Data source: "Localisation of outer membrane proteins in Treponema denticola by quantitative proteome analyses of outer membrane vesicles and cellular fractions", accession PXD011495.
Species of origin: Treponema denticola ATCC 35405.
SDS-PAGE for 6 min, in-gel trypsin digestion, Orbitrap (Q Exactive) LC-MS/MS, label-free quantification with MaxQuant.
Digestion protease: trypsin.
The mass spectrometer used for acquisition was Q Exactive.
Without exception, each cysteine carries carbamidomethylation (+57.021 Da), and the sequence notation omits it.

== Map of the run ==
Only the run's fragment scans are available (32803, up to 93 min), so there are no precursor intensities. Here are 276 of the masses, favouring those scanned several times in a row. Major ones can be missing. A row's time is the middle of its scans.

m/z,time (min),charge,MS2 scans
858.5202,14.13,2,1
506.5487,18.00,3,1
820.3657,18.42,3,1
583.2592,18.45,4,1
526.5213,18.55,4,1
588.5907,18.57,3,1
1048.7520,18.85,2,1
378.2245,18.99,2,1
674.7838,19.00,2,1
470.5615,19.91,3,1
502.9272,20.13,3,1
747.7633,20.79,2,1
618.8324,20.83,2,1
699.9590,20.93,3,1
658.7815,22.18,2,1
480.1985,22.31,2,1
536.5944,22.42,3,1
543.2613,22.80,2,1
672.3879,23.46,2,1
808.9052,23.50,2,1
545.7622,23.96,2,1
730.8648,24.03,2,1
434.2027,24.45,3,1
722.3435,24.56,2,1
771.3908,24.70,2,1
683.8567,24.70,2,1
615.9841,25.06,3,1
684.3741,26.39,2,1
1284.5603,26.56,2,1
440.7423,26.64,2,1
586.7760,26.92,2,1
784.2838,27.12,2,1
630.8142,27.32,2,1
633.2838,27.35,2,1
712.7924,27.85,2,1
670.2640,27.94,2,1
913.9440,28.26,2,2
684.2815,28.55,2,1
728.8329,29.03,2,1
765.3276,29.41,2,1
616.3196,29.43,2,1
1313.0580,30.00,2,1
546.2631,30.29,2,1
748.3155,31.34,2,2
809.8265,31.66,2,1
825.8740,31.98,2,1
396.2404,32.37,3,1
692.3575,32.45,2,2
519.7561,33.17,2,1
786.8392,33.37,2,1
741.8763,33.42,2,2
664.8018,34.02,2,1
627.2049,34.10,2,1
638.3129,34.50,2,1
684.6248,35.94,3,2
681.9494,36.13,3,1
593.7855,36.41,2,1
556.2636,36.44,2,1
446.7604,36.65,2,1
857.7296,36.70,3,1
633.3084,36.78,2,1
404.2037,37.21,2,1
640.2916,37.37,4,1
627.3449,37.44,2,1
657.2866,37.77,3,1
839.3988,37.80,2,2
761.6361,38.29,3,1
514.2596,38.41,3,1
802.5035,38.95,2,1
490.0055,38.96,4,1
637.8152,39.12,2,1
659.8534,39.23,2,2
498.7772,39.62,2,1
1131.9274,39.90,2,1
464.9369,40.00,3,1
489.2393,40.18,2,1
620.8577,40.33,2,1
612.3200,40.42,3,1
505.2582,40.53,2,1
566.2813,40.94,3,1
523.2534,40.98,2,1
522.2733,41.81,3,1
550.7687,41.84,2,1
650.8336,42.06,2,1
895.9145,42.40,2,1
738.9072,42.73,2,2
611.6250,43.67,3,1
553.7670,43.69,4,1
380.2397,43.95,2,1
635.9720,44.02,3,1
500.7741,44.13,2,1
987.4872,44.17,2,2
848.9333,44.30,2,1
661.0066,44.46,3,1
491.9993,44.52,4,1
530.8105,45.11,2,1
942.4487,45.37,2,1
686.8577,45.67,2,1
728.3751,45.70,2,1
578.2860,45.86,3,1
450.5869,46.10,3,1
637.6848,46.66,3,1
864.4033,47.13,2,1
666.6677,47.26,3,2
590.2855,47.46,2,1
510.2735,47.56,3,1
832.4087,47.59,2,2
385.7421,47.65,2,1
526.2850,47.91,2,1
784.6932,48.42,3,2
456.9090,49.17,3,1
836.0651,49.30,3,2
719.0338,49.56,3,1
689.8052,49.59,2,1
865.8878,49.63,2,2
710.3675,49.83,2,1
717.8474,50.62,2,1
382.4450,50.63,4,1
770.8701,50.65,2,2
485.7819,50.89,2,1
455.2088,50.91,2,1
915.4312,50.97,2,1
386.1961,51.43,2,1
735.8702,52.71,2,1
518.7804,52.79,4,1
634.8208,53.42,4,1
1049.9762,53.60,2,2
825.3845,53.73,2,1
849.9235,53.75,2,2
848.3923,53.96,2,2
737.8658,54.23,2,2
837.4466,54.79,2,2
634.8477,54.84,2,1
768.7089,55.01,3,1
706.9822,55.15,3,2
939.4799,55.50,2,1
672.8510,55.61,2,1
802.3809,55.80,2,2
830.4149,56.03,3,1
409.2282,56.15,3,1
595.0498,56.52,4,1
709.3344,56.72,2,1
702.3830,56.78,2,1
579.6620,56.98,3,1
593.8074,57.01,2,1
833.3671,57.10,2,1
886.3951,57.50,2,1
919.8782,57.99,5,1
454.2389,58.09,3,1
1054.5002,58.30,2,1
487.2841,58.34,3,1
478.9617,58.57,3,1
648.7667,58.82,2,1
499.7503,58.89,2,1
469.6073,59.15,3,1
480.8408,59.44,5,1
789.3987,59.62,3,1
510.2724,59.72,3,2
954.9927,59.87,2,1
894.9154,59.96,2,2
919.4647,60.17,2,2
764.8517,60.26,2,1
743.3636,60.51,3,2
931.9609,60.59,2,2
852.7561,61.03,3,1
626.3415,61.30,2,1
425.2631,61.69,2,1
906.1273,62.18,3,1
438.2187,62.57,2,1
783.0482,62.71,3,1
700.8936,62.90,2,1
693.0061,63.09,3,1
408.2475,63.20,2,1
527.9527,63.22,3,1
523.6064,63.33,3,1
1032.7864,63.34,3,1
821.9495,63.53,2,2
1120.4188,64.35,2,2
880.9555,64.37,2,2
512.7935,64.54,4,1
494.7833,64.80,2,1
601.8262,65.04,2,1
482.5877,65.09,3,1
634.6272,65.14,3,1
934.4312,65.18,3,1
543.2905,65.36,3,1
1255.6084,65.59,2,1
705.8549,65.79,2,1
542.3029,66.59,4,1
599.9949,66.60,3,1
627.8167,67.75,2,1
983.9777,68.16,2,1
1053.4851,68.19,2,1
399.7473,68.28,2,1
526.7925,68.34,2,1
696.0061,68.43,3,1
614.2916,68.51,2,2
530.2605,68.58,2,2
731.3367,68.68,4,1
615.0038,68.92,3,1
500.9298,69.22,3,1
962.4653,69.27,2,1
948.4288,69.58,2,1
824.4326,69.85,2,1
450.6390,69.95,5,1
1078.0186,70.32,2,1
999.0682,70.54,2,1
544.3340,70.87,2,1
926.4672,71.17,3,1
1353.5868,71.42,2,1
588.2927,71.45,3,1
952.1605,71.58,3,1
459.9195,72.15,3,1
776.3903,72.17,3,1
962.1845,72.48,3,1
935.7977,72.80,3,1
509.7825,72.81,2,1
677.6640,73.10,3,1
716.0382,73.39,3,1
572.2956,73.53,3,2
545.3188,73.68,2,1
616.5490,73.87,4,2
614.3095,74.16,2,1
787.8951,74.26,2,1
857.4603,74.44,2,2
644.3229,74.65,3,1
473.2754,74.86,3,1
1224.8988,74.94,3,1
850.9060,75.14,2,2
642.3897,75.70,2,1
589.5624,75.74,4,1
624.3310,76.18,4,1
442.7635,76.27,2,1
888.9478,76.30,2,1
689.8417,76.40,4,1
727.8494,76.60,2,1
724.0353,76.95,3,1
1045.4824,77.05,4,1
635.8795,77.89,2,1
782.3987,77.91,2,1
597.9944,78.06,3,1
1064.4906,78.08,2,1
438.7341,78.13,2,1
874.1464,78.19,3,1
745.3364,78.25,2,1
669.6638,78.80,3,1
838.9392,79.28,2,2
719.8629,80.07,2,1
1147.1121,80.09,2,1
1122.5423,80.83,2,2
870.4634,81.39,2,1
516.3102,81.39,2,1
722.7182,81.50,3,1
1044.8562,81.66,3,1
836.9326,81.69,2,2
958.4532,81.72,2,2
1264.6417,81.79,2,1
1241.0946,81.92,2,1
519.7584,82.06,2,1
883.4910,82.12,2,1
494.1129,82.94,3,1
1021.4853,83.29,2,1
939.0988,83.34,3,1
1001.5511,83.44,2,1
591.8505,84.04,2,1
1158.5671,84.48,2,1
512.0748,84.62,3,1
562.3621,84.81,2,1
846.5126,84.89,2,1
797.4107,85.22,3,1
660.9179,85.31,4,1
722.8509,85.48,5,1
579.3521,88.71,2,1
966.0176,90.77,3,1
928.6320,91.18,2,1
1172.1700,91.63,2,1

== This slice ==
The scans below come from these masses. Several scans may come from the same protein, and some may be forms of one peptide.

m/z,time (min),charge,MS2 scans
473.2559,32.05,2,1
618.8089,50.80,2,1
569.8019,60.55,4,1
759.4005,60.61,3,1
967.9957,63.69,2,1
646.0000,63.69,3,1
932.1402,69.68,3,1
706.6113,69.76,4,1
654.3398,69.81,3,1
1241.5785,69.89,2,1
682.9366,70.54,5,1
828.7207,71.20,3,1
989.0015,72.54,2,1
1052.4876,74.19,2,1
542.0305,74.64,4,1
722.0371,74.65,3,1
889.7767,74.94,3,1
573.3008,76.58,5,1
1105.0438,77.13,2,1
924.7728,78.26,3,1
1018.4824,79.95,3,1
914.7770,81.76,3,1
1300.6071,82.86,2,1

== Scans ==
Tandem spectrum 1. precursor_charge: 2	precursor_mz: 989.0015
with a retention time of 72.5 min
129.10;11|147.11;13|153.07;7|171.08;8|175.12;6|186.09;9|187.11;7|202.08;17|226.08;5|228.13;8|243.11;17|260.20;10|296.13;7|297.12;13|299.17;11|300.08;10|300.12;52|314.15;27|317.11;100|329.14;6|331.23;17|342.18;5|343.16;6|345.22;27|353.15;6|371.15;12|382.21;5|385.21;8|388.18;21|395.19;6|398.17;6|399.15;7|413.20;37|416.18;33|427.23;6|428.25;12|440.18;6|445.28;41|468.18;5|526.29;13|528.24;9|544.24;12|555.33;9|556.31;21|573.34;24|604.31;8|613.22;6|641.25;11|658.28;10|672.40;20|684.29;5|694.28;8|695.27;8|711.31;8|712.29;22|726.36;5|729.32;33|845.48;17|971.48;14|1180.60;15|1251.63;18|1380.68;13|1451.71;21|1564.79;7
Peptide call: (+42.01)-AGELLAEAGYDKLGSDGIR
Match confidence: highly likely, 85%
Peak assignments: 153.07 (b2-H2O), 171.08 (b2), 175.12 (y1), 300.12 (b3), 317.11 (int GSDG), 329.14 (int AEAG), 345.22 (y3), 385.21 (a4), 395.19 (b4-H2O), 413.20 (b4), 526.29 (b5), 604.31 (y6), 726.36 (b7), 845.48 (y8), 1180.60 (y11), 1251.63 (y12), 1380.68 (y13), 1451.71 (y14), 1564.79 (y15)

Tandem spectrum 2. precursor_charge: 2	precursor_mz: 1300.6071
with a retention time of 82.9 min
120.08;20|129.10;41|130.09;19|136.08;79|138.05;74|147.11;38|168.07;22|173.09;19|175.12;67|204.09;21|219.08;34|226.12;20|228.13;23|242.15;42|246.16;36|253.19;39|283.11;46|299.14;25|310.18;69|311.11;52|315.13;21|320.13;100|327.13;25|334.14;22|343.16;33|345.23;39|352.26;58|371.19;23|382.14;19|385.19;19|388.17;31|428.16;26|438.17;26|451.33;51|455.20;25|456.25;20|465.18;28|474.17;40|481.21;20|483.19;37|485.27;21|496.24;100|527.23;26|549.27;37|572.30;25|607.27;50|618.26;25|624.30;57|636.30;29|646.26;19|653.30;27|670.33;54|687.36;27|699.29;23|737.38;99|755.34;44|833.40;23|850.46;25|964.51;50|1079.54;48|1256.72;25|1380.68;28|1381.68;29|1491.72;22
Peptide call: TAM(+15.99)YYAFDIQGMIDNILQGEYK
Match confidence: almost certain, 99%
Peak assignments: 120.08 (imm. F), 129.10 (y1-H2O), 130.09 (y1-NH3), 136.08 (imm. Y), 147.11 (y1), 173.09 (b2), 310.18 (y2), 315.13 (int QGE), 320.13 (b3), 334.14 (int AFD), 343.16 (int IDN), 382.14 (int AM(+15.99)Y), 455.20 (a4), 456.25 (int IDNI), 465.18 (b4-H2O), 474.17 (int M(+15.99)YY), 483.19 (b4), 496.24 (y4), 607.27 (y5-NH3), 624.30 (y5), 646.26 (b5), 653.30 (b6-CH4SO), 699.29 (b6-H2O), 737.38 (y6), 850.46 (y7), 964.51 (y8), 1079.54 (y9), 1380.68 (y12), 1381.68 (y12 isotope), 1491.72 (y13-NH3)

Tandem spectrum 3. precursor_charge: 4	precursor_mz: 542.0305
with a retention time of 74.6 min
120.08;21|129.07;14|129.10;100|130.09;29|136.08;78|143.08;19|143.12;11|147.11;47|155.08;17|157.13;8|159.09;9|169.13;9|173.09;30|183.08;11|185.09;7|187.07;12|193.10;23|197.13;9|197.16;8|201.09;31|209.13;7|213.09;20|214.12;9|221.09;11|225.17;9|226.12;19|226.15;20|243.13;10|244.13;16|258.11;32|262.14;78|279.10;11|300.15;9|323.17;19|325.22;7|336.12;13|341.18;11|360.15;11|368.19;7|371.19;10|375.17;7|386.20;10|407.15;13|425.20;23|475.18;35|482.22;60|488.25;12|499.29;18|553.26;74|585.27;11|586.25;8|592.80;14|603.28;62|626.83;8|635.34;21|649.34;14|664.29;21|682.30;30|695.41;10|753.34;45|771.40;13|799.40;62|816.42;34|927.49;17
Peptide call: KPDFDPVKAGELLAEAGYDK at M+2
Match confidence: almost certain, 99%
Peak assignments: 120.08 (imm. F), 129.07 (int AG), 129.10 (y1-H2O), 130.09 (y1-NH3), 136.08 (imm. Y), 147.11 (y1), 169.13 (int PV-CO), 173.09 (int AE-CO), 183.08 (int AE-H2O), 185.09 (int PD-CO), 187.07 (int GE), 193.10 (int GY-CO), 197.13 (int PV), 201.09 (int AE), 209.13 (b2-NH3), 213.09 (int PD), 221.09 (int GY), 226.15 (b2), 243.13 (int EL), 244.13 (y2-H2O), 258.11 (int AGE), 262.14 (y2), 279.10 (int YD), 300.15 (int GEL), 323.17 (b3-H2O), 336.12 (int GYD), 341.18 (b3), 360.15 (int PDF), 371.19 (int AGEL), 386.20 (int KAGE), 407.15 (int AGYD), 425.20 (y3), 475.18 (int PDFD), 482.22 (y4), 488.25 (b4), 553.26 (y5), 585.27 (b5-H2O), 586.25 (b5-NH3), 592.80 (b11^2+), 603.28 (b5), 649.34 (b12^2+), 664.29 (y6-H2O), 682.30 (y6), 753.34 (y7), 771.40 (a7), 799.40 (b7), 927.49 (b8)

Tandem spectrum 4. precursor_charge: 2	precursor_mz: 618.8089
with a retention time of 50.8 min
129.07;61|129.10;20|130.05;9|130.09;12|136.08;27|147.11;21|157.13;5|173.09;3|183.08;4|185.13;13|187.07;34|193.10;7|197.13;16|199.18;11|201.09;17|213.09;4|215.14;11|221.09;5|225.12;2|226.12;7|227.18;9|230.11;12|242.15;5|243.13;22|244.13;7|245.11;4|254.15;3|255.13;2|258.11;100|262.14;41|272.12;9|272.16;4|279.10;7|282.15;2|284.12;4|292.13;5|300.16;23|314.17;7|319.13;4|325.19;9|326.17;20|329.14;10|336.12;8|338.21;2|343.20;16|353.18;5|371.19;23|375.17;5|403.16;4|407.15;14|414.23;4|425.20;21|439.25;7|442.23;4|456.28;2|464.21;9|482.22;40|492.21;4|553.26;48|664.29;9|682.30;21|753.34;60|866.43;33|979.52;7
Peptide call: AGELLAEAGYDK
Match confidence: almost certain, 99%
Peak assignments: 129.07 (b2), 129.10 (y1-H2O), 130.09 (y1-NH3), 136.08 (imm. Y), 147.11 (y1), 157.13 (int LA-CO), 173.09 (int AE-CO), 183.08 (int AE-H2O), 185.13 (int LA), 187.07 (int GE), 193.10 (int GY-CO), 199.18 (int LL-CO), 201.09 (int AE), 215.14 (int EL-CO), 221.09 (int GY), 225.12 (int EL-H2O), 227.18 (int LL), 230.11 (a3), 243.13 (int EL), 244.13 (y2-H2O), 245.11 (y2-NH3), 258.11 (b3), 262.14 (y2), 272.12 (int AEA), 279.10 (int YD), 282.15 (int GEL-H2O), 292.13 (int AGY), 300.16 (int GEL), 314.17 (int LAE), 329.14 (int AEAG), 336.12 (int GYD), 343.20 (a4), 353.18 (b4-H2O), 371.19 (b4), 407.15 (int AGYD), 425.20 (y3), 464.21 (y4-H2O), 482.22 (y4), 553.26 (y5), 664.29 (y6-H2O), 682.30 (y6), 753.34 (y7), 866.43 (y8), 979.52 (y9)

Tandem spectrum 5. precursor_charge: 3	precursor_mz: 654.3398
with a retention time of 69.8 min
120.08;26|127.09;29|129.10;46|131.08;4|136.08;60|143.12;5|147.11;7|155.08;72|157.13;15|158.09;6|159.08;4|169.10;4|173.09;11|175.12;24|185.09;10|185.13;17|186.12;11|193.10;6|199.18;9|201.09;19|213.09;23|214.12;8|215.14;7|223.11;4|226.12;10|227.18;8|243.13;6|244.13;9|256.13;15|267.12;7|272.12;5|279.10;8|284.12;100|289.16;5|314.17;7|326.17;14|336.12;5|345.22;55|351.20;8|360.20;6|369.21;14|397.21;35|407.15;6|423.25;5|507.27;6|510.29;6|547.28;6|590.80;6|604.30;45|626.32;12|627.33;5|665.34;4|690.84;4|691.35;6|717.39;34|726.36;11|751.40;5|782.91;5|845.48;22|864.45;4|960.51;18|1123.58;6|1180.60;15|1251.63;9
Against scan 1, this peptide measures about 15.99 Da lighter. Recurring here: scan 1's y1, y3, y6, y8, y11 and y12. Moved by the same mass: scan 1's b2 to 155.08, b3 to 284.12, b4 to 397.21, b5 to 510.29.
Peptide call: (+26.02)-AGELLAEAGYDKLGSDGIR
Match confidence: highly likely, 90%
Peak assignments: 127.09 (a2), 136.08 (imm. Y), 155.08 (b2), 157.13 (int LA-CO), 158.09 (y1-NH3), 173.09 (int AE-CO), 175.12 (y1), 185.13 (int LA), 199.18 (int LL-CO), 201.09 (int AE), 215.14 (int EL-CO), 227.18 (int LL), 243.13 (int EL), 244.13 (int DK), 256.13 (a3), 272.12 (int AEA), 279.10 (int YD), 284.12 (b3), 314.17 (int LAE), 336.12 (int GYD), 345.22 (y3), 369.21 (a4), 397.21 (b4), 407.15 (int AGYD), 423.25 (y8^2+), 510.29 (b5), 547.28 (y5), 590.80 (y11^2+), 604.30 (y6), 626.32 (y12^2+), 690.84 (y13^2+), 691.35 (y13^2+ isotope), 717.39 (y7), 726.36 (y14^2+), 782.91 (y15^2+), 845.48 (y8), 960.51 (y9), 1123.58 (y10), 1180.60 (y11), 1251.63 (y12)

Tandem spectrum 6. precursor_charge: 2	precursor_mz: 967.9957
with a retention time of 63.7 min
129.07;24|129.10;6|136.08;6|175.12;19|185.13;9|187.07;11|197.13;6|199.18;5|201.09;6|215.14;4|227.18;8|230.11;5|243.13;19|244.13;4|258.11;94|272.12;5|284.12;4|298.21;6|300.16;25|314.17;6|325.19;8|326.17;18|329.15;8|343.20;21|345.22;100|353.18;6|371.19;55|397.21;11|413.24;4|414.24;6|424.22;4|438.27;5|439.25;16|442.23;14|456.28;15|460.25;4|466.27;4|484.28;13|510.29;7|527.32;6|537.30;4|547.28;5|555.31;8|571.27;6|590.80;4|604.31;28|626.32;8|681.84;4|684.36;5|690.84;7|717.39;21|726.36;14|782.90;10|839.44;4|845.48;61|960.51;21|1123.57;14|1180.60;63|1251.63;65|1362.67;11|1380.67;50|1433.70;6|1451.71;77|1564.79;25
Compared with scan 5, the neutral mass is about 26.02 Da lighter. Shared peaks include that scan's y10, y11, y11^2+, y12, y12^2+, y13^2+, y14^2+ and y15^2+. Moved by the same mass: that scan's b2 to 129.07, b3 to 258.11, b4 to 371.19, b5 to 484.28.
Peptide call: AGELLAEAGYDKLGSDGIR
Match confidence: almost certain, 99%
Peak assignments: 129.07 (b2), 136.08 (imm. Y), 175.12 (y1), 185.13 (int LA), 187.07 (int GE), 199.18 (int LL-CO), 201.09 (int AE), 215.14 (int EL-CO), 227.18 (int LL), 230.11 (a3), 243.13 (int EL), 244.13 (int DK), 258.11 (b3), 272.12 (int AEA), 298.21 (int LLA), 300.16 (int GEL), 314.17 (int LAE), 329.15 (int AEAG), 343.20 (a4), 345.22 (y3), 353.18 (b4-H2O), 371.19 (b4), 413.24 (int GELL), 414.24 (int DKLG), 456.28 (a5), 460.25 (y4), 466.27 (b5-H2O), 484.28 (b5), 527.32 (a6), 537.30 (b6-H2O), 547.28 (y5), 555.31 (b6), 590.80 (y11^2+), 604.31 (y6), 626.32 (y12^2+), 681.84 (y13-H2O^2+), 684.36 (b7), 690.84 (y13^2+), 717.39 (y7), 726.36 (y14^2+), 782.90 (y15^2+), 839.44 (y16^2+), 845.48 (y8), 960.51 (y9), 1123.57 (y10), 1180.60 (y11), 1251.63 (y12), 1362.67 (y13-H2O), 1380.67 (y13), 1433.70 (y14-H2O), 1451.71 (y14), 1564.79 (y15)

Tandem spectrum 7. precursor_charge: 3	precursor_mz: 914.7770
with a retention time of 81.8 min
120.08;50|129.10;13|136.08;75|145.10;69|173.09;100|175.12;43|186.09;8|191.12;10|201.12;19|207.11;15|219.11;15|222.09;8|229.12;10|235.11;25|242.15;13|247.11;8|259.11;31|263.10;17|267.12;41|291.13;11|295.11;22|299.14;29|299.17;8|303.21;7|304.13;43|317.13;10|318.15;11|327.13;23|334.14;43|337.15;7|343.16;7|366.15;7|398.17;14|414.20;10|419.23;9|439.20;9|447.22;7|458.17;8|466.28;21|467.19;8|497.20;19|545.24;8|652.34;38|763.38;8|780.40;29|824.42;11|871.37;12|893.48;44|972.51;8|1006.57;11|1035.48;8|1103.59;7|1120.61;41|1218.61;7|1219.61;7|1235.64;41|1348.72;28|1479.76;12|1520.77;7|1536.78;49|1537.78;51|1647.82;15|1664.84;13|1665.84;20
Peptide call: TAMYYAFDIQGMIDNILQGEYKR at M+2
Match confidence: almost certain, 99%
Peak assignments: 120.08 (imm. F), 136.08 (imm. Y), 145.10 (a2), 173.09 (b2), 175.12 (y1), 186.09 (int QG), 191.12 (int AF-CO), 201.12 (int DI-CO), 207.11 (int YA-CO), 219.11 (int AF), 229.12 (int DI), 235.11 (int YA), 242.15 (int IQ), 263.10 (int FD), 267.12 (int MY-CO), 295.11 (int MY), 299.14 (int YY-CO), 299.17 (int IQG), 303.21 (y2), 304.13 (b3), 317.13 (int QGM), 327.13 (int YY), 334.14 (int AFD), 343.16 (int IDN), 366.15 (int AMY), 398.17 (int YYA), 414.20 (int DIQG), 439.20 (a4), 447.22 (int AFDI), 458.17 (int MYY), 466.28 (y3), 467.19 (b4), 497.20 (int YAFD), 545.24 (int YYAF), 652.34 (y5), 763.38 (y6-NH3), 780.40 (y6), 824.42 (y14-NH3^2+), 893.48 (y7), 1006.57 (y8), 1103.59 (y9-NH3), 1120.61 (y9), 1218.61 (y10-NH3), 1219.61 (y10-NH3 isotope), 1235.64 (y10), 1348.72 (y11), 1479.76 (y12), 1536.78 (y13), 1537.78 (y13 isotope), 1647.82 (y14-NH3), 1664.84 (y14), 1665.84 (y14 isotope)

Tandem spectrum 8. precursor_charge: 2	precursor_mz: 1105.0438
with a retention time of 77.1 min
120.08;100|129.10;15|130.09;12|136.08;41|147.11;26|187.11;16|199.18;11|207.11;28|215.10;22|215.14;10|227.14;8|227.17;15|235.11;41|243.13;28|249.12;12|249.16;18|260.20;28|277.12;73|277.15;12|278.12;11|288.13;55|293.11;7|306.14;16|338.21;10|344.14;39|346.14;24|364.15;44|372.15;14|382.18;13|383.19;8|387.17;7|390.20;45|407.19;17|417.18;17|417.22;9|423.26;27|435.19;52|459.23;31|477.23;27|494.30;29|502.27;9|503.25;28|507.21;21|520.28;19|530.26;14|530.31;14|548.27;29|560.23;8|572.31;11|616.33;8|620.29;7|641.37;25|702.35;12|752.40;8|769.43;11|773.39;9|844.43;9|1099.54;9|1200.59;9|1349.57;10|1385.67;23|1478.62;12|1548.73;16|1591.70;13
Peptide call: ASFELLYGGATSNEQFAYLK
Match confidence: almost certain, 99%
Peak assignments: 120.08 (imm. F), 129.10 (y1-H2O), 130.09 (y1-NH3), 136.08 (imm. Y), 147.11 (y1), 199.18 (int LL-CO), 207.11 (int SF-CO), 215.14 (int EL-CO), 227.17 (int LL), 235.11 (int SF), 243.13 (int EL), 249.12 (int FE-CO), 249.16 (int LY-CO), 260.20 (y2), 277.12 (int FE), 277.15 (int LY), 288.13 (b3-H2O), 306.14 (b3), 346.14 (int SFE-H2O), 364.15 (int SFE), 372.15 (int NEQ), 382.18 (int FAY), 390.20 (int FEL), 407.19 (a4), 417.18 (b4-H2O), 423.26 (y3), 435.19 (b4), 477.23 (int SFEL), 494.30 (y4), 520.28 (a5), 530.26 (b5-H2O), 548.27 (b5), 641.37 (y5), 752.40 (y6-NH3), 769.43 (y6), 1099.54 (y9), 1200.59 (y10), 1385.67 (y13), 1548.73 (y14)

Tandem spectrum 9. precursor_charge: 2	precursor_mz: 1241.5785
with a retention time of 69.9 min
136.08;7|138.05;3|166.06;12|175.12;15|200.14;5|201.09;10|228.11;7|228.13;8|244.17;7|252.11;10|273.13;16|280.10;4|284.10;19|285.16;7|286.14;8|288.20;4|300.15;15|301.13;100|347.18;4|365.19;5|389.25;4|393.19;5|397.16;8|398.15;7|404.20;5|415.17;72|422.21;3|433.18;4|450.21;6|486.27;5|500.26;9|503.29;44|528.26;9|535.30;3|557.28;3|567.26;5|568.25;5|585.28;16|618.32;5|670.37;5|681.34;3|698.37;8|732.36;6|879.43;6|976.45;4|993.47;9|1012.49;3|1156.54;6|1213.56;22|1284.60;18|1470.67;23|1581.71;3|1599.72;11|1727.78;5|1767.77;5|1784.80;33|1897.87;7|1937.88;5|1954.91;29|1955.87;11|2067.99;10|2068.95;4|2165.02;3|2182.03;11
Peptide call: YHNIGIGQEWAGYNFNDNTIR
Match confidence: almost certain, 99%
Peak assignments: 136.08 (imm. Y), 175.12 (y1), 200.14 (int NI-CO), 228.13 (int NI), 252.11 (int HN), 273.13 (a2), 285.16 (int NIG), 288.20 (y2), 301.13 (b2), 365.19 (int HNI), 389.25 (y3), 397.16 (b3-H2O), 398.15 (b3-NH3), 415.17 (b3), 422.21 (int HNIG), 486.27 (y4-NH3), 500.26 (a4), 503.29 (y4), 528.26 (b4), 557.28 (a5), 567.26 (b5-H2O), 568.25 (b5-NH3), 585.28 (b5), 618.32 (y5), 670.37 (a6), 698.37 (b6), 732.36 (y6), 879.43 (y7), 976.45 (y8-NH3), 993.47 (y8), 1012.49 (b9), 1156.54 (y9), 1213.56 (y10), 1284.60 (y11), 1470.67 (y12), 1581.71 (y13-H2O), 1599.72 (y13), 1727.78 (y14), 1767.77 (y15-NH3), 1784.80 (y15), 1897.87 (y16), 1937.88 (y17-NH3), 1954.91 (y17), 2067.99 (y18), 2165.02 (y19-NH3), 2182.03 (y19)

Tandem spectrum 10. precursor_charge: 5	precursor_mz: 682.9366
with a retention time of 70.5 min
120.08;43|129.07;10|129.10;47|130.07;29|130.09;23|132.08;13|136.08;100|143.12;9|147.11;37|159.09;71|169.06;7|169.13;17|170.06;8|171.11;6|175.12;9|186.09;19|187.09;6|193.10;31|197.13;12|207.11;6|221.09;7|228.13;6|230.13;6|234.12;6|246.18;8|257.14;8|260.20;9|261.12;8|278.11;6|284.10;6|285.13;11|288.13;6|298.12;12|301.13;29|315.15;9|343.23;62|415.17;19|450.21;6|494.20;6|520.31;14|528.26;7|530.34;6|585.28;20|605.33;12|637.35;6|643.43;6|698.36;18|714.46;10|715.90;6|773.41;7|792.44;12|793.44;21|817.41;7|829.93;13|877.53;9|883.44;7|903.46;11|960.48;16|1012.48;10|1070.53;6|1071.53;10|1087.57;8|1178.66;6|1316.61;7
Peptide call: YHNIGIGQEWAGYNFNDNTIRKPDFDPVK at M+2
Match confidence: almost certain, 99%
Peak assignments: 120.08 (imm. F), 129.07 (int AG), 129.10 (y1-H2O), 130.09 (y1-NH3), 136.08 (imm. Y), 143.12 (int IG-CO), 147.11 (y1), 159.09 (imm. W), 169.13 (int PV-CO), 171.11 (int IG), 186.09 (int GQ), 193.10 (int GY-CO), 197.13 (int PV), 221.09 (int GY), 228.13 (int NI), 246.18 (y2), 278.11 (int YN), 301.13 (b2), 315.15 (int WAG), 343.23 (y3), 415.17 (b3), 528.26 (b4), 585.28 (b5), 605.33 (y5), 698.36 (b6), 817.41 (y7), 829.93 (y14^2+), 883.44 (b8), 903.46 (y15^2+), 960.48 (y16^2+), 1012.48 (b9), 1070.53 (y18^2+)

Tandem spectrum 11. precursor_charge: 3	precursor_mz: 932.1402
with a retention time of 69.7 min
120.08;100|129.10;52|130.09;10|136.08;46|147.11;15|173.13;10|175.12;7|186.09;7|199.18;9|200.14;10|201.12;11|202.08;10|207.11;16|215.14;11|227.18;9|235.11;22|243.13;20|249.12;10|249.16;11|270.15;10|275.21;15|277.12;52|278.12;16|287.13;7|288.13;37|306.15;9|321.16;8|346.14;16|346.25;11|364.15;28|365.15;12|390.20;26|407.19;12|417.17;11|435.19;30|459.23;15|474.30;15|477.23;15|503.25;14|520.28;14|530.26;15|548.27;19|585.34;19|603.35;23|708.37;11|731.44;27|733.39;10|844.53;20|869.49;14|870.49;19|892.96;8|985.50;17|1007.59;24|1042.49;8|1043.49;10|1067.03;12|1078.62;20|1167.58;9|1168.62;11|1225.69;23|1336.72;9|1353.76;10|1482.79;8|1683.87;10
Peptide call: ASFELLYGGATSNEQFAYLKEQAKK at M+1
Match confidence: almost certain, 99%
Peak assignments: 120.08 (imm. F), 129.10 (y1-H2O), 130.09 (y1-NH3), 136.08 (imm. Y), 147.11 (y1), 186.09 (int GGA), 199.18 (int LL-CO), 200.14 (int AK), 202.08 (int SN), 207.11 (int SF-CO), 215.14 (int EL-CO), 227.18 (int LL), 235.11 (int SF), 243.13 (int EL), 249.12 (int FE-CO), 275.21 (y2), 277.12 (int FE), 278.12 (int YGG), 287.13 (int GGAT), 288.13 (b3-H2O), 306.15 (b3), 346.14 (int SFE-H2O), 346.25 (y3), 364.15 (int SFE), 390.20 (int FEL), 407.19 (a4), 435.19 (b4), 474.30 (y4), 477.23 (int SFEL), 520.28 (a5), 530.26 (b5-H2O), 548.27 (b5), 585.34 (y5-H2O), 603.35 (y5), 731.44 (y6), 733.39 (y12-NH3^2+), 844.53 (y7), 892.96 (y15^2+), 985.50 (y18^2+), 1007.59 (y8), 1067.03 (y19^2+), 1078.62 (y9), 1225.69 (y10), 1336.72 (y11-NH3), 1353.76 (y11), 1482.79 (y12), 1683.87 (y14)

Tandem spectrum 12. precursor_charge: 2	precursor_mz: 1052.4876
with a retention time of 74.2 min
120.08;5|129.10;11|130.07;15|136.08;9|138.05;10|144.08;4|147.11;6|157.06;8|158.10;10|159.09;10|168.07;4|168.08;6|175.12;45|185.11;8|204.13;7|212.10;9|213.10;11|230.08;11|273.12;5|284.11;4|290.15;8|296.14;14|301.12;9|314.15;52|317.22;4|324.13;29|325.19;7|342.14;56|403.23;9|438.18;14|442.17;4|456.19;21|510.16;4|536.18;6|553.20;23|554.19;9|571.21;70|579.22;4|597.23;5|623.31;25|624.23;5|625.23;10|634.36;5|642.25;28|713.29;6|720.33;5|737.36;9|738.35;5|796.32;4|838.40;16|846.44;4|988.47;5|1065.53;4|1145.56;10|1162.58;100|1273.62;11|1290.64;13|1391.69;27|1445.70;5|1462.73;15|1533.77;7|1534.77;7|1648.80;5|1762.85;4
Peptide call: (+26.02)-EWNDAATQPNITNGYIDR
Match confidence: more likely than not, 70%
Peak assignments: 136.08 (imm. Y), 159.09 (imm. W), 175.12 (y1), 212.10 (int PN), 230.08 (int ND), 273.12 (y2-NH3), 290.15 (y2), 301.12 (int NDA), 314.15 (a2), 324.13 (b2-H2O), 325.19 (int PNI), 342.14 (b2), 403.23 (y3), 438.18 (b3-H2O), 456.19 (b3), 553.20 (b4-H2O), 554.19 (b4-NH3), 571.21 (b4), 623.31 (y5), 625.23 (b5-NH3), 642.25 (b5), 713.29 (b6), 720.33 (y6-NH3), 737.36 (y6), 796.32 (b7-H2O), 838.40 (y7), 1065.53 (y9), 1145.56 (y10-NH3), 1162.58 (y10), 1273.62 (y11-NH3), 1290.64 (y11), 1391.69 (y12), 1445.70 (y13-NH3), 1462.73 (y13), 1533.77 (y14), 1534.77 (y14 isotope), 1648.80 (y15), 1762.85 (y16)

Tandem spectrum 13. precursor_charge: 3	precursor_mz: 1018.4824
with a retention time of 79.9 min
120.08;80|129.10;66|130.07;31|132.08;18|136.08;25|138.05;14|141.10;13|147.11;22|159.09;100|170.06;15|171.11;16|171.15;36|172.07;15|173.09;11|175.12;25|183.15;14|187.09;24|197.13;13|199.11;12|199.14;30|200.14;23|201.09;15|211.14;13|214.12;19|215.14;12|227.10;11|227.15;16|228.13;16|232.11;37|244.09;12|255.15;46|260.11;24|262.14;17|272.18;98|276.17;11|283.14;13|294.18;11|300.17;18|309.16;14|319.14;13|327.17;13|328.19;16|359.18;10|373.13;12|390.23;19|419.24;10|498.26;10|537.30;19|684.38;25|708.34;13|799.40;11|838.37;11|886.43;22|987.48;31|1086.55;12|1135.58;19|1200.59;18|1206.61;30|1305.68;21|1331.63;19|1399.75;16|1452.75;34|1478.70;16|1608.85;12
Peptide call: WIGNFTPTQGTQGWFMNVTSDFFKDK at M+1
Match confidence: highly likely, 95%
Peak assignments: 120.08 (imm. F), 129.10 (y1-H2O), 147.11 (y1), 159.09 (imm. W), 262.14 (y2), 272.18 (a2), 300.17 (b2), 309.16 (int PTQ-H2O), 319.14 (int GNF), 327.17 (int PTQ), 390.23 (y3), 537.30 (y4), 684.38 (y5), 799.40 (y6), 886.43 (y7), 987.48 (y8), 1086.55 (y9), 1200.59 (y10), 1331.63 (b12), 1478.70 (y12)

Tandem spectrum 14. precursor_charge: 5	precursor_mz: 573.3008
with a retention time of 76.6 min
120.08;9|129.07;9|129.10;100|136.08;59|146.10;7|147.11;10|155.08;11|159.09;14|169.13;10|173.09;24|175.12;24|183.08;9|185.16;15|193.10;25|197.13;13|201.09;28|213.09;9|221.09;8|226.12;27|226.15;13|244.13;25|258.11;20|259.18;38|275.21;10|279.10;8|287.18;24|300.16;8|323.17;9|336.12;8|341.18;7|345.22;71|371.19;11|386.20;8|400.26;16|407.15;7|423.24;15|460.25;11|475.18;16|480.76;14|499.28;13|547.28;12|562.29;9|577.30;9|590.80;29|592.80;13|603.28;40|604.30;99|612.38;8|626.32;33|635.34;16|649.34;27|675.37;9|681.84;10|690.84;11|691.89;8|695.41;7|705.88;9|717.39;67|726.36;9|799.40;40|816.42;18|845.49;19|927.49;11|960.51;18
Peptide call: KPDFDPVKAGELLAEAGYDKLGSDGIR at M+1
Match confidence: almost certain, 99%
Peak assignments: 120.08 (imm. F), 129.07 (int AG), 136.08 (imm. Y), 169.13 (int PV-CO), 173.09 (int AE-CO), 175.12 (y1), 183.08 (int AE-H2O), 193.10 (int GY-CO), 197.13 (int PV), 201.09 (int AE), 213.09 (int PD), 221.09 (int GY), 226.15 (b2), 244.13 (int DK), 258.11 (int AGE), 279.10 (int YD), 300.16 (int GEL), 323.17 (b3-H2O), 336.12 (int GYD), 341.18 (b3), 345.22 (y3), 371.19 (int AGEL), 386.20 (int KAGE), 423.24 (y8^2+), 460.25 (y4), 475.18 (int PDFD), 480.76 (y9^2+), 547.28 (y5), 562.29 (y10^2+), 590.80 (y11^2+), 592.80 (b11^2+), 603.28 (b5), 604.30 (y6), 626.32 (y12^2+), 649.34 (b12^2+), 681.84 (y13-H2O^2+), 690.84 (y13^2+), 705.88 (b13^2+), 717.39 (y7), 726.36 (y14^2+), 799.40 (b7), 845.49 (y8), 927.49 (b8), 960.51 (y9)

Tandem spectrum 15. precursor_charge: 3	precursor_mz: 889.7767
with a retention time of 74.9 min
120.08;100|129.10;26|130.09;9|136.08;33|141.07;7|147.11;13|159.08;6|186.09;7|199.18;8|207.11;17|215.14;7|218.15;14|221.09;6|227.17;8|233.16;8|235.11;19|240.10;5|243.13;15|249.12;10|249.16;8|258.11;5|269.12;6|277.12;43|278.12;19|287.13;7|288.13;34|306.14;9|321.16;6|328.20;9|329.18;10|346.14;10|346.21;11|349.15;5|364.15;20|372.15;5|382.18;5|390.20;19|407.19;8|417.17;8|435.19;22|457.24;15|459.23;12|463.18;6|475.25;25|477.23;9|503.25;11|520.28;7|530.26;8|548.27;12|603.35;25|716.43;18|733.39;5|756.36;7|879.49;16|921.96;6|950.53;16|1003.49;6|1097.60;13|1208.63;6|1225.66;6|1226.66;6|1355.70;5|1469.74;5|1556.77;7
Peptide call: ASFELLYGGATSN(+0.98)EQFAYLKEQAK at M+1
Match confidence: more likely than not, 75%
Next best: ASFELLYGGATSNEQ(+0.98)FAYLKEQAK at M+1, less likely, 10%
Peak assignments, taking the likeliest candidate: 120.08 (imm. F), 129.10 (y1-H2O), 130.09 (y1-NH3), 136.08 (imm. Y), 141.07 (b2-H2O), 147.11 (y1), 159.08 (b2), 186.09 (int GGA), 199.18 (int LL-CO), 207.11 (int SF-CO), 215.14 (int EL-CO), 218.15 (y2), 221.09 (int YG), 227.17 (int LL), 235.11 (int SF), 240.10 (int EQ-H2O), 243.13 (int EL), 249.12 (int FE-CO), 258.11 (int EQ), 277.12 (int FE), 278.12 (int YGG), 287.13 (int GGAT), 288.13 (b3-H2O), 306.14 (b3), 328.20 (y3-H2O), 329.18 (y3-NH3), 346.14 (int SFE-H2O), 346.21 (y3), 349.15 (int YGGA), 364.15 (int SFE), 382.18 (int FAY), 390.20 (int FEL), 407.19 (a4), 417.17 (b4-H2O), 435.19 (b4), 457.24 (y4-H2O), 475.25 (y4), 477.23 (int SFEL), 520.28 (a5), 530.26 (b5-H2O), 548.27 (b5), 603.35 (y5), 716.43 (y6), 879.49 (y7), 921.96 (y17^2+), 950.53 (y8), 1003.49 (y18^2+), 1097.60 (y9), 1208.63 (y10-NH3), 1225.66 (y10), 1226.66 (y10 isotope)

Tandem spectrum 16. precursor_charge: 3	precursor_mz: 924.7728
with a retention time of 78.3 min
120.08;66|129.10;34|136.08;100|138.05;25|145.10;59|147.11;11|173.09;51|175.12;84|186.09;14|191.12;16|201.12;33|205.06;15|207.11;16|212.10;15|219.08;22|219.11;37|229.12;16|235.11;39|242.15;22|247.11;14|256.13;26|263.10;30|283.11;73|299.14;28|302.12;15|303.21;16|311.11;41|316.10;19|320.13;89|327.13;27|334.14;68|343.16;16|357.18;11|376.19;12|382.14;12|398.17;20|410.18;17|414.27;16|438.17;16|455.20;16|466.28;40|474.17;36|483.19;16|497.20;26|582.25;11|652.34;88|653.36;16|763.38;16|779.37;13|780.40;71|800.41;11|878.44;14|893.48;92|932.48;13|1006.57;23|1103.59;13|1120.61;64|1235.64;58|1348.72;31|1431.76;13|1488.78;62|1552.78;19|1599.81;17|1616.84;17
Compared with scan 2, this peptide measures about 172.10 Da heavier. Shared peaks include that scan's b2, b3 and b4. Shifted by that mass: that scan's y12 to 1552.78 (y13 here).
Peptide call: TAM(+15.99)YYAFDIQGM(+15.99)IDNILQGEYKR
Match confidence: almost certain, 99%
Peak assignments: 120.08 (imm. F), 136.08 (imm. Y), 145.10 (a2), 173.09 (b2), 175.12 (y1), 186.09 (int QG), 191.12 (int AF-CO), 201.12 (int DI-CO), 205.06 (int GM(+15.99)), 207.11 (int YA-CO), 219.08 (int AM(+15.99)), 219.11 (int AF), 229.12 (int DI), 235.11 (int YA), 242.15 (int IQ), 256.13 (b3-CH4SO), 263.10 (int FD), 283.11 (int M(+15.99)Y-CO), 299.14 (int YY-CO), 302.12 (b3-H2O), 303.21 (y2), 311.11 (int M(+15.99)Y), 320.13 (b3), 327.13 (int YY), 334.14 (int AFD), 343.16 (int IDN), 357.18 (int DIQ), 382.14 (int AM(+15.99)Y), 398.17 (int YYA), 455.20 (a4), 466.28 (y3), 474.17 (int M(+15.99)YY), 483.19 (b4), 497.20 (int YAFD), 582.25 (b5-CH4SO), 652.34 (y5), 763.38 (y6-NH3), 780.40 (y6), 893.48 (y7), 1006.57 (y8), 1103.59 (y9-NH3), 1120.61 (y9), 1235.64 (y10), 1348.72 (y11), 1431.76 (y12-CH4SO), 1488.78 (y13-CH4SO), 1552.78 (y13), 1616.84 (y14-CH4SO)

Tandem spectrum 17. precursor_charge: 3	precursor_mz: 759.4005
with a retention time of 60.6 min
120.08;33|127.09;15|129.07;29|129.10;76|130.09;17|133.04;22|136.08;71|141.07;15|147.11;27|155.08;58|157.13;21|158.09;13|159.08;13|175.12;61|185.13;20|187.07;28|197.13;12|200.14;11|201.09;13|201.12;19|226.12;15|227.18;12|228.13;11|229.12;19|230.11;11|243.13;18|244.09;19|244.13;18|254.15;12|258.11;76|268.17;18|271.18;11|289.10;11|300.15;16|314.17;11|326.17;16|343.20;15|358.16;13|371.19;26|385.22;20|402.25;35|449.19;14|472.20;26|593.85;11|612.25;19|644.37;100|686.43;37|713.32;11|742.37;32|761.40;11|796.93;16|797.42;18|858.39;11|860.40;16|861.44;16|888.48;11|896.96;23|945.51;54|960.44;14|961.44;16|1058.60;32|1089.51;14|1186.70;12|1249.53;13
Against scan 6, this peptide measures about 341.20 Da heavier. The peaks in common include scan 6's b2, b3 and b4. Moved by the same mass: scan 6's y3 to 686.43 (y6 here), y5 to 888.48 (y8 here), y6 to 945.51 (y9 here), y7 to 1058.60 (y10 here), y8 to 1186.70 (y11 here).
Peptide call: AGELLAEAGYDKLGSDGIRVNK
Match confidence: almost certain, 99%
Peak assignments: 129.07 (b2), 129.10 (y1-H2O), 130.09 (y1-NH3), 136.08 (imm. Y), 147.11 (y1), 230.11 (a3), 244.13 (y2-NH3), 258.11 (b3), 300.15 (int GEL), 314.17 (int LAE), 343.20 (y3-NH3), 371.19 (b4), 593.85 (y11^2+), 686.43 (y6), 761.40 (y14^2+), 796.93 (y15^2+), 797.42 (y15^2+ isotope), 861.44 (y16^2+), 888.48 (y8), 896.96 (y17^2+), 945.51 (y9), 1058.60 (y10), 1186.70 (y11)

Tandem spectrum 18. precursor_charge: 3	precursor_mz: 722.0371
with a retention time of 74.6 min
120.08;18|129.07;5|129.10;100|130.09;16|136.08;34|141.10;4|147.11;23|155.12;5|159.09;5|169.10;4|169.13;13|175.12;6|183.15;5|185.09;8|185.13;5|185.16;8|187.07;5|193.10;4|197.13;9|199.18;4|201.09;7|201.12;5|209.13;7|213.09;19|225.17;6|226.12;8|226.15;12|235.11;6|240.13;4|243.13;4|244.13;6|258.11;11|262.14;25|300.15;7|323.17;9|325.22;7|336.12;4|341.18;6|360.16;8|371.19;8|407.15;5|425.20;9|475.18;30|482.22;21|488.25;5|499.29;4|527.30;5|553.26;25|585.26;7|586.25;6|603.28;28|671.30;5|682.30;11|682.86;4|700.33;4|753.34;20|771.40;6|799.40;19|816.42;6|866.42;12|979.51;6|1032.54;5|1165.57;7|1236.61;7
Peptide call: KPDFDPVKAGELLAEAGYDK at M+1
Match confidence: almost certain, 99%
Peak assignments: 120.08 (imm. F), 129.07 (int AG), 129.10 (y1-H2O), 130.09 (y1-NH3), 136.08 (imm. Y), 147.11 (y1), 169.13 (int PV-CO), 185.09 (int PD-CO), 185.13 (int LA), 187.07 (int GE), 197.13 (int PV), 201.09 (int AE), 209.13 (b2-NH3), 213.09 (int PD), 226.15 (b2), 243.13 (int EL), 244.13 (y2-H2O), 258.11 (int AGE), 262.14 (y2), 300.15 (int GEL), 323.17 (b3-H2O), 325.22 (int PVK), 336.12 (int GYD), 341.18 (b3), 360.16 (int PDF), 371.19 (int AGEL), 407.15 (int AGYD), 425.20 (y3), 475.18 (int PDFD), 482.22 (y4), 488.25 (b4), 553.26 (y5), 585.26 (b5-H2O), 586.25 (b5-NH3), 603.28 (b5), 671.30 (int PDFDPV), 682.30 (y6), 682.86 (y13^2+), 700.33 (b6), 753.34 (y7), 771.40 (a7), 799.40 (b7), 866.42 (y8), 979.51 (y9), 1165.57 (y11), 1236.61 (y12)

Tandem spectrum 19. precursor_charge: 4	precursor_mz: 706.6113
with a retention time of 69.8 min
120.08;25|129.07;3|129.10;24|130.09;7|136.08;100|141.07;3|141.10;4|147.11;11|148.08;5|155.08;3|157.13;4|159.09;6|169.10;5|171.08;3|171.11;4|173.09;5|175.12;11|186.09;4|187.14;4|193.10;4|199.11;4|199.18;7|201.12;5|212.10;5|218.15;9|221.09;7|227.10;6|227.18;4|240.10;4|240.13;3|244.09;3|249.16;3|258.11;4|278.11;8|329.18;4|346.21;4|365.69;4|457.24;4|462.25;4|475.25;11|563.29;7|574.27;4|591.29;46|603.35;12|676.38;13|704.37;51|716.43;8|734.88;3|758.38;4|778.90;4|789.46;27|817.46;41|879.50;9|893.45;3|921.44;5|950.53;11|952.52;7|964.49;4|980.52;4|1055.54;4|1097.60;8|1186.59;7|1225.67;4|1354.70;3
Peptide call: RASFELLYGGATSNEQFAYLKEQAK at M+2
Match confidence: almost certain, 99%
Peak assignments: 120.08 (imm. F), 129.07 (int GA), 129.10 (y1-H2O), 130.09 (y1-NH3), 136.08 (imm. Y), 147.11 (y1), 155.08 (int AT-H2O), 173.09 (int AT), 186.09 (int GGA), 193.10 (int YG-CO), 199.18 (int LL-CO), 201.12 (y2-NH3), 218.15 (y2), 221.09 (int YG), 227.18 (int LL), 240.10 (int EQ-H2O), 244.09 (int NE), 258.11 (int EQ), 278.11 (int YGG), 329.18 (y3-NH3), 346.21 (y3), 457.24 (y4-H2O), 462.25 (b4), 475.25 (y4), 563.29 (a5), 591.29 (b5), 603.35 (y5), 676.38 (a6), 704.37 (b6), 716.43 (y6), 734.88 (y12^2+), 789.46 (a7), 817.46 (b7), 879.50 (y7), 950.53 (y8), 952.52 (a8), 980.52 (b8), 1097.60 (y9), 1225.67 (y10), 1354.70 (y11)

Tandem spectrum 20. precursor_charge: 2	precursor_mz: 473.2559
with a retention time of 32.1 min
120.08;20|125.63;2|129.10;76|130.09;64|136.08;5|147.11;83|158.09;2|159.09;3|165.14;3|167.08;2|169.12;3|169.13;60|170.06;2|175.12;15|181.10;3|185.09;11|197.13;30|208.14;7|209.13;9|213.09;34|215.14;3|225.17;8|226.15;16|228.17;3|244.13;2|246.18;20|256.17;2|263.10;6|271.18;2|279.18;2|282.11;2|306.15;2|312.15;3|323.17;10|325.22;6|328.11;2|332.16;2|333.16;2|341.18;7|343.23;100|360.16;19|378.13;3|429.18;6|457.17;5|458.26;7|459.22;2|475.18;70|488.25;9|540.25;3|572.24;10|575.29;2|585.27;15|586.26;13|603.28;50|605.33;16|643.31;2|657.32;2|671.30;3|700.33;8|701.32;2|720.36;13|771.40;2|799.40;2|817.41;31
Peptide call: KPDFDPVK
Match confidence: almost certain, 99%
Peak assignments: 120.08 (imm. F), 129.10 (y1-H2O), 130.09 (y1-NH3), 147.11 (y1), 169.13 (int PV-CO), 185.09 (int PD-CO), 197.13 (int PV), 208.14 (b2-H2O), 209.13 (b2-NH3), 213.09 (int PD), 226.15 (b2), 228.17 (y2-H2O), 246.18 (y2), 263.10 (int DF), 312.15 (int DPV), 323.17 (b3-H2O), 325.22 (y3-H2O), 341.18 (b3), 343.23 (y3), 360.16 (int PDF), 378.13 (int DFD), 458.26 (y4), 475.18 (int PDFD), 488.25 (b4), 572.24 (int PDFDP), 575.29 (a5), 585.27 (b5-H2O), 586.26 (b5-NH3), 603.28 (b5), 605.33 (y5), 671.30 (int PDFDPV), 700.33 (b6), 720.36 (y6), 771.40 (a7), 799.40 (b7), 817.41 (y7)

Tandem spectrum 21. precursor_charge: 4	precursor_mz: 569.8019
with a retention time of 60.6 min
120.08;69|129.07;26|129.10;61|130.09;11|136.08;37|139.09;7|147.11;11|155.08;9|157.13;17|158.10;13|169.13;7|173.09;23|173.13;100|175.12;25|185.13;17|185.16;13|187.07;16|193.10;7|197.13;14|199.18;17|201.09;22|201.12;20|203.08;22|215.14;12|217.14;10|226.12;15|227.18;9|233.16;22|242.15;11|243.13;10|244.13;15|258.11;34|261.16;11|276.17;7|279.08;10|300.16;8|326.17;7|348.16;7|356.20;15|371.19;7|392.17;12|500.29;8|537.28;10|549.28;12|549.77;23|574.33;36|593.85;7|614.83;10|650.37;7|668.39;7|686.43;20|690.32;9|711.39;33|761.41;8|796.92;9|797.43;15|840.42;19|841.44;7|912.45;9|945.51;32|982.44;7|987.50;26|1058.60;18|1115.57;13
The same neutral mass as scan 17, in a different charge state and at about the same time. Shared peaks include that scan's b4, y1, y6, y9, y10, y11^2+, y14^2+ and y15^2+.
Peptide call: AGELLAEAGYDKLGSDGIRVNK
Match confidence: almost certain, 99%
Peak assignments: 129.07 (b2), 129.10 (y1-H2O), 130.09 (y1-NH3), 136.08 (imm. Y), 147.11 (y1), 244.13 (y2-NH3), 258.11 (b3), 261.16 (y2), 300.16 (int GEL), 371.19 (b4), 593.85 (y11^2+), 686.43 (y6), 761.41 (y14^2+), 796.92 (y15^2+), 797.43 (y15^2+ isotope), 945.51 (y9), 1058.60 (y10)
Probably mixed in: SLM(+15.99)MLQFEHGQITR [z=3] - 175.12 (y1), 201.12 (b2), 276.17 (y2), 348.16 (b3), 574.33 (y5), 711.39 (y6), 987.50 (y8), 1115.57 (y9)

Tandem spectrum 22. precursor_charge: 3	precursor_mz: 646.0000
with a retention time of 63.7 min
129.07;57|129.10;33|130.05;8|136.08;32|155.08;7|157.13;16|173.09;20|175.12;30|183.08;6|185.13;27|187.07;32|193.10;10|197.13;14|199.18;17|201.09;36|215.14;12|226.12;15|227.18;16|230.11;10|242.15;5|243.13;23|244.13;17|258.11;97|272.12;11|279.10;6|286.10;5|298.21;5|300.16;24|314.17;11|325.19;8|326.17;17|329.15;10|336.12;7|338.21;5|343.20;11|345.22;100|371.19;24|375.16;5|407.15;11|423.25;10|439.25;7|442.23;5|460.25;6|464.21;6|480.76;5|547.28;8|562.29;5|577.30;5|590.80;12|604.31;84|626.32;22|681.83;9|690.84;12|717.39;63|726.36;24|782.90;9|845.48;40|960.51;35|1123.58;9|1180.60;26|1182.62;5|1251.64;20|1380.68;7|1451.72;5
Peptide call: AGELLAEAGYDKLGSDGIR at M+1
Match confidence: almost certain, 99%
Peak assignments: 129.07 (b2), 136.08 (imm. Y), 157.13 (int LA-CO), 173.09 (int AE-CO), 175.12 (y1), 183.08 (int AE-H2O), 185.13 (int LA), 187.07 (int GE), 199.18 (int LL-CO), 201.09 (int AE), 215.14 (int EL-CO), 227.18 (int LL), 230.11 (a3), 243.13 (int EL), 244.13 (int DK), 258.11 (b3), 272.12 (int AEA), 279.10 (int YD), 298.21 (int LLA), 300.16 (int GEL), 314.17 (int LAE), 329.15 (int AEAG), 336.12 (int GYD), 343.20 (a4), 345.22 (y3), 371.19 (b4), 423.25 (y8^2+), 460.25 (y4), 464.21 (int GYDK), 480.76 (y9^2+), 547.28 (y5), 562.29 (y10^2+), 590.80 (y11^2+), 604.31 (y6), 626.32 (y12^2+), 681.83 (y13-H2O^2+), 690.84 (y13^2+), 717.39 (y7), 726.36 (y14^2+), 782.90 (y15^2+), 845.48 (y8), 960.51 (y9), 1123.58 (y10), 1180.60 (y11), 1251.64 (y12), 1380.68 (y13), 1451.72 (y14)

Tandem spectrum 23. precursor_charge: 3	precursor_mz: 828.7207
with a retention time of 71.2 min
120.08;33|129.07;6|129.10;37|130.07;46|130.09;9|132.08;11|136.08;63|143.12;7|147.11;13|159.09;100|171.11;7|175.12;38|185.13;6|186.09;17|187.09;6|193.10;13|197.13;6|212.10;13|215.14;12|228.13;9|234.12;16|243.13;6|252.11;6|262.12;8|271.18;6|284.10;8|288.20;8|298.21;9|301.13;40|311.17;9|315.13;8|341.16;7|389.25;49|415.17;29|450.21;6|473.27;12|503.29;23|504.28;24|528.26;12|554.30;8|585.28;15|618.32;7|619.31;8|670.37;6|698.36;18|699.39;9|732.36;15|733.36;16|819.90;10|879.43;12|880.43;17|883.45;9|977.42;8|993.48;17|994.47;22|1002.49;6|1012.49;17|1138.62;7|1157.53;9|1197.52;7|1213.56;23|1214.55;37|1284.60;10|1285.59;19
Peptide call: YHNIGIGQEWAGYN(+0.98)FNDNTIR at M+1
Match confidence: about even, 40%
Next best: YHNIGIGQEWAGYNFNDN(+0.98)TIR at M+1, less likely, 25%; YHNIGIGQEWAGYNFN(+0.98)DNTIR at M+1, less likely, 20%
Peak assignments, taking the likeliest candidate: 120.08 (imm. F), 129.07 (int AG), 136.08 (imm. Y), 143.12 (int IG-CO), 159.09 (imm. W), 171.11 (int IG), 175.12 (y1), 186.09 (int GQ), 197.13 (int TI-H2O), 215.14 (int TI), 228.13 (int NI), 234.12 (int FN-CO), 252.11 (int HN), 262.12 (int FN), 271.18 (y2-NH3), 288.20 (y2), 301.13 (b2), 315.13 (int GQE), 389.25 (y3), 415.17 (b3), 503.29 (y4), 528.26 (b4), 585.28 (b5), 618.32 (y5), 670.37 (a6), 698.36 (b6), 732.36 (y6), 879.43 (y7), 880.43 (y7 isotope), 883.45 (b8), 977.42 (y8-NH3), 994.47 (y8), 1012.49 (b9), 1157.53 (y9), 1197.52 (y10-NH3), 1214.55 (y10), 1285.59 (y11)

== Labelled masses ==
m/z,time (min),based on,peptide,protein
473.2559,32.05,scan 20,KPDFDPVK,"Oligopeptide/dipeptide ABC transporter, periplasmic peptide-binding protein, putative (Q73P15)"
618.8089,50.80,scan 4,AGELLAEAGYDK,"Oligopeptide/dipeptide ABC transporter, periplasmic peptide-binding protein, putative (Q73P15)"
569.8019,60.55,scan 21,AGELLAEAGYDKLGSDGIRVNK,"Oligopeptide/dipeptide ABC transporter, periplasmic peptide-binding protein, putative (Q73P15)"
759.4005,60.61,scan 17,AGELLAEAGYDKLGSDGIRVNK,"Oligopeptide/dipeptide ABC transporter, periplasmic peptide-binding protein, putative (Q73P15)"
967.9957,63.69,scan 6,AGELLAEAGYDKLGSDGIR,"Oligopeptide/dipeptide ABC transporter, periplasmic peptide-binding protein, putative (Q73P15)"
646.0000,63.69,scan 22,AGELLAEAGYDKLGSDGIR at M+1,"Oligopeptide/dipeptide ABC transporter, periplasmic peptide-binding protein, putative (Q73P15)"
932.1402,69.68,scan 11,ASFELLYGGATSNEQFAYLKEQAKK at M+1,"Oligopeptide/dipeptide ABC transporter, periplasmic peptide-binding protein, putative (Q73P15)"
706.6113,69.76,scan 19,RASFELLYGGATSNEQFAYLKEQAK at M+2,"Oligopeptide/dipeptide ABC transporter, periplasmic peptide-binding protein, putative (Q73P15)"
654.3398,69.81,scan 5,(+26.02)-AGELLAEAGYDKLGSDGIR,"Oligopeptide/dipeptide ABC transporter, periplasmic peptide-binding protein, putative (Q73P15)"
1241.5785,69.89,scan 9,YHNIGIGQEWAGYNFNDNTIR,"Oligopeptide/dipeptide ABC transporter, periplasmic peptide-binding protein, putative (Q73P15)"
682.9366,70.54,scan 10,YHNIGIGQEWAGYNFNDNTIRKPDFDPVK at M+2,"Oligopeptide/dipeptide ABC transporter, periplasmic peptide-binding protein, putative (Q73P15)"
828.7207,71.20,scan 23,YHNIGIGQEWAGYN(+0.98)FNDNTIR at M+1 (uncertain),"Oligopeptide/dipeptide ABC transporter, periplasmic peptide-binding protein, putative (Q73P15)"
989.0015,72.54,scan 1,(+42.01)-AGELLAEAGYDKLGSDGIR,"Oligopeptide/dipeptide ABC transporter, periplasmic peptide-binding protein, putative (Q73P15)"
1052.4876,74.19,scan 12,(+26.02)-EWNDAATQPNITNGYIDR (uncertain),"Oligopeptide/dipeptide ABC transporter, periplasmic peptide-binding protein, putative (Q73P15), if the peptide is right"
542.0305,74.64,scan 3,KPDFDPVKAGELLAEAGYDK at M+2,"Oligopeptide/dipeptide ABC transporter, periplasmic peptide-binding protein, putative (Q73P15)"
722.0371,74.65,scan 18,KPDFDPVKAGELLAEAGYDK at M+1,"Oligopeptide/dipeptide ABC transporter, periplasmic peptide-binding protein, putative (Q73P15)"
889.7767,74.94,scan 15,ASFELLYGGATSN(+0.98)EQFAYLKEQAK at M+1 (uncertain),"Oligopeptide/dipeptide ABC transporter, periplasmic peptide-binding protein, putative (Q73P15)"
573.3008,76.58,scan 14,KPDFDPVKAGELLAEAGYDKLGSDGIR at M+1,"Oligopeptide/dipeptide ABC transporter, periplasmic peptide-binding protein, putative (Q73P15)"
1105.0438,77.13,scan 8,ASFELLYGGATSNEQFAYLK,"Oligopeptide/dipeptide ABC transporter, periplasmic peptide-binding protein, putative (Q73P15)"
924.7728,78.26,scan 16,TAM(+15.99)YYAFDIQGM(+15.99)IDNILQGEYKR,"Oligopeptide/dipeptide ABC transporter, periplasmic peptide-binding protein, putative (Q73P15)"
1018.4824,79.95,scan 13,WIGNFTPTQGTQGWFMNVTSDFFKDK at M+1,"Oligopeptide/dipeptide ABC transporter, periplasmic peptide-binding protein, putative (Q73P15)"
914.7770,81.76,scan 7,TAMYYAFDIQGMIDNILQGEYKR at M+2,"Oligopeptide/dipeptide ABC transporter, periplasmic peptide-binding protein, putative (Q73P15)"
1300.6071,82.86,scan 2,TAM(+15.99)YYAFDIQGMIDNILQGEYK,"Oligopeptide/dipeptide ABC transporter, periplasmic peptide-binding protein, putative (Q73P15)"

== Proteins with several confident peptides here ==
- Scans 1, 2, 3, 4, 5, 6, 7, 8, 9, 10, 11, 13, 14, 15, 16, 17, 18, 19, 20, 21, 22 and 23: 15 peptides of Oligopeptide/dipeptide ABC transporter, periplasmic peptide-binding protein, putative (TDE_0985, Q73P15). These scans cover residues 344-369, 373-446 and 450-475 of its 645 residues. Scan 12 may belong here too.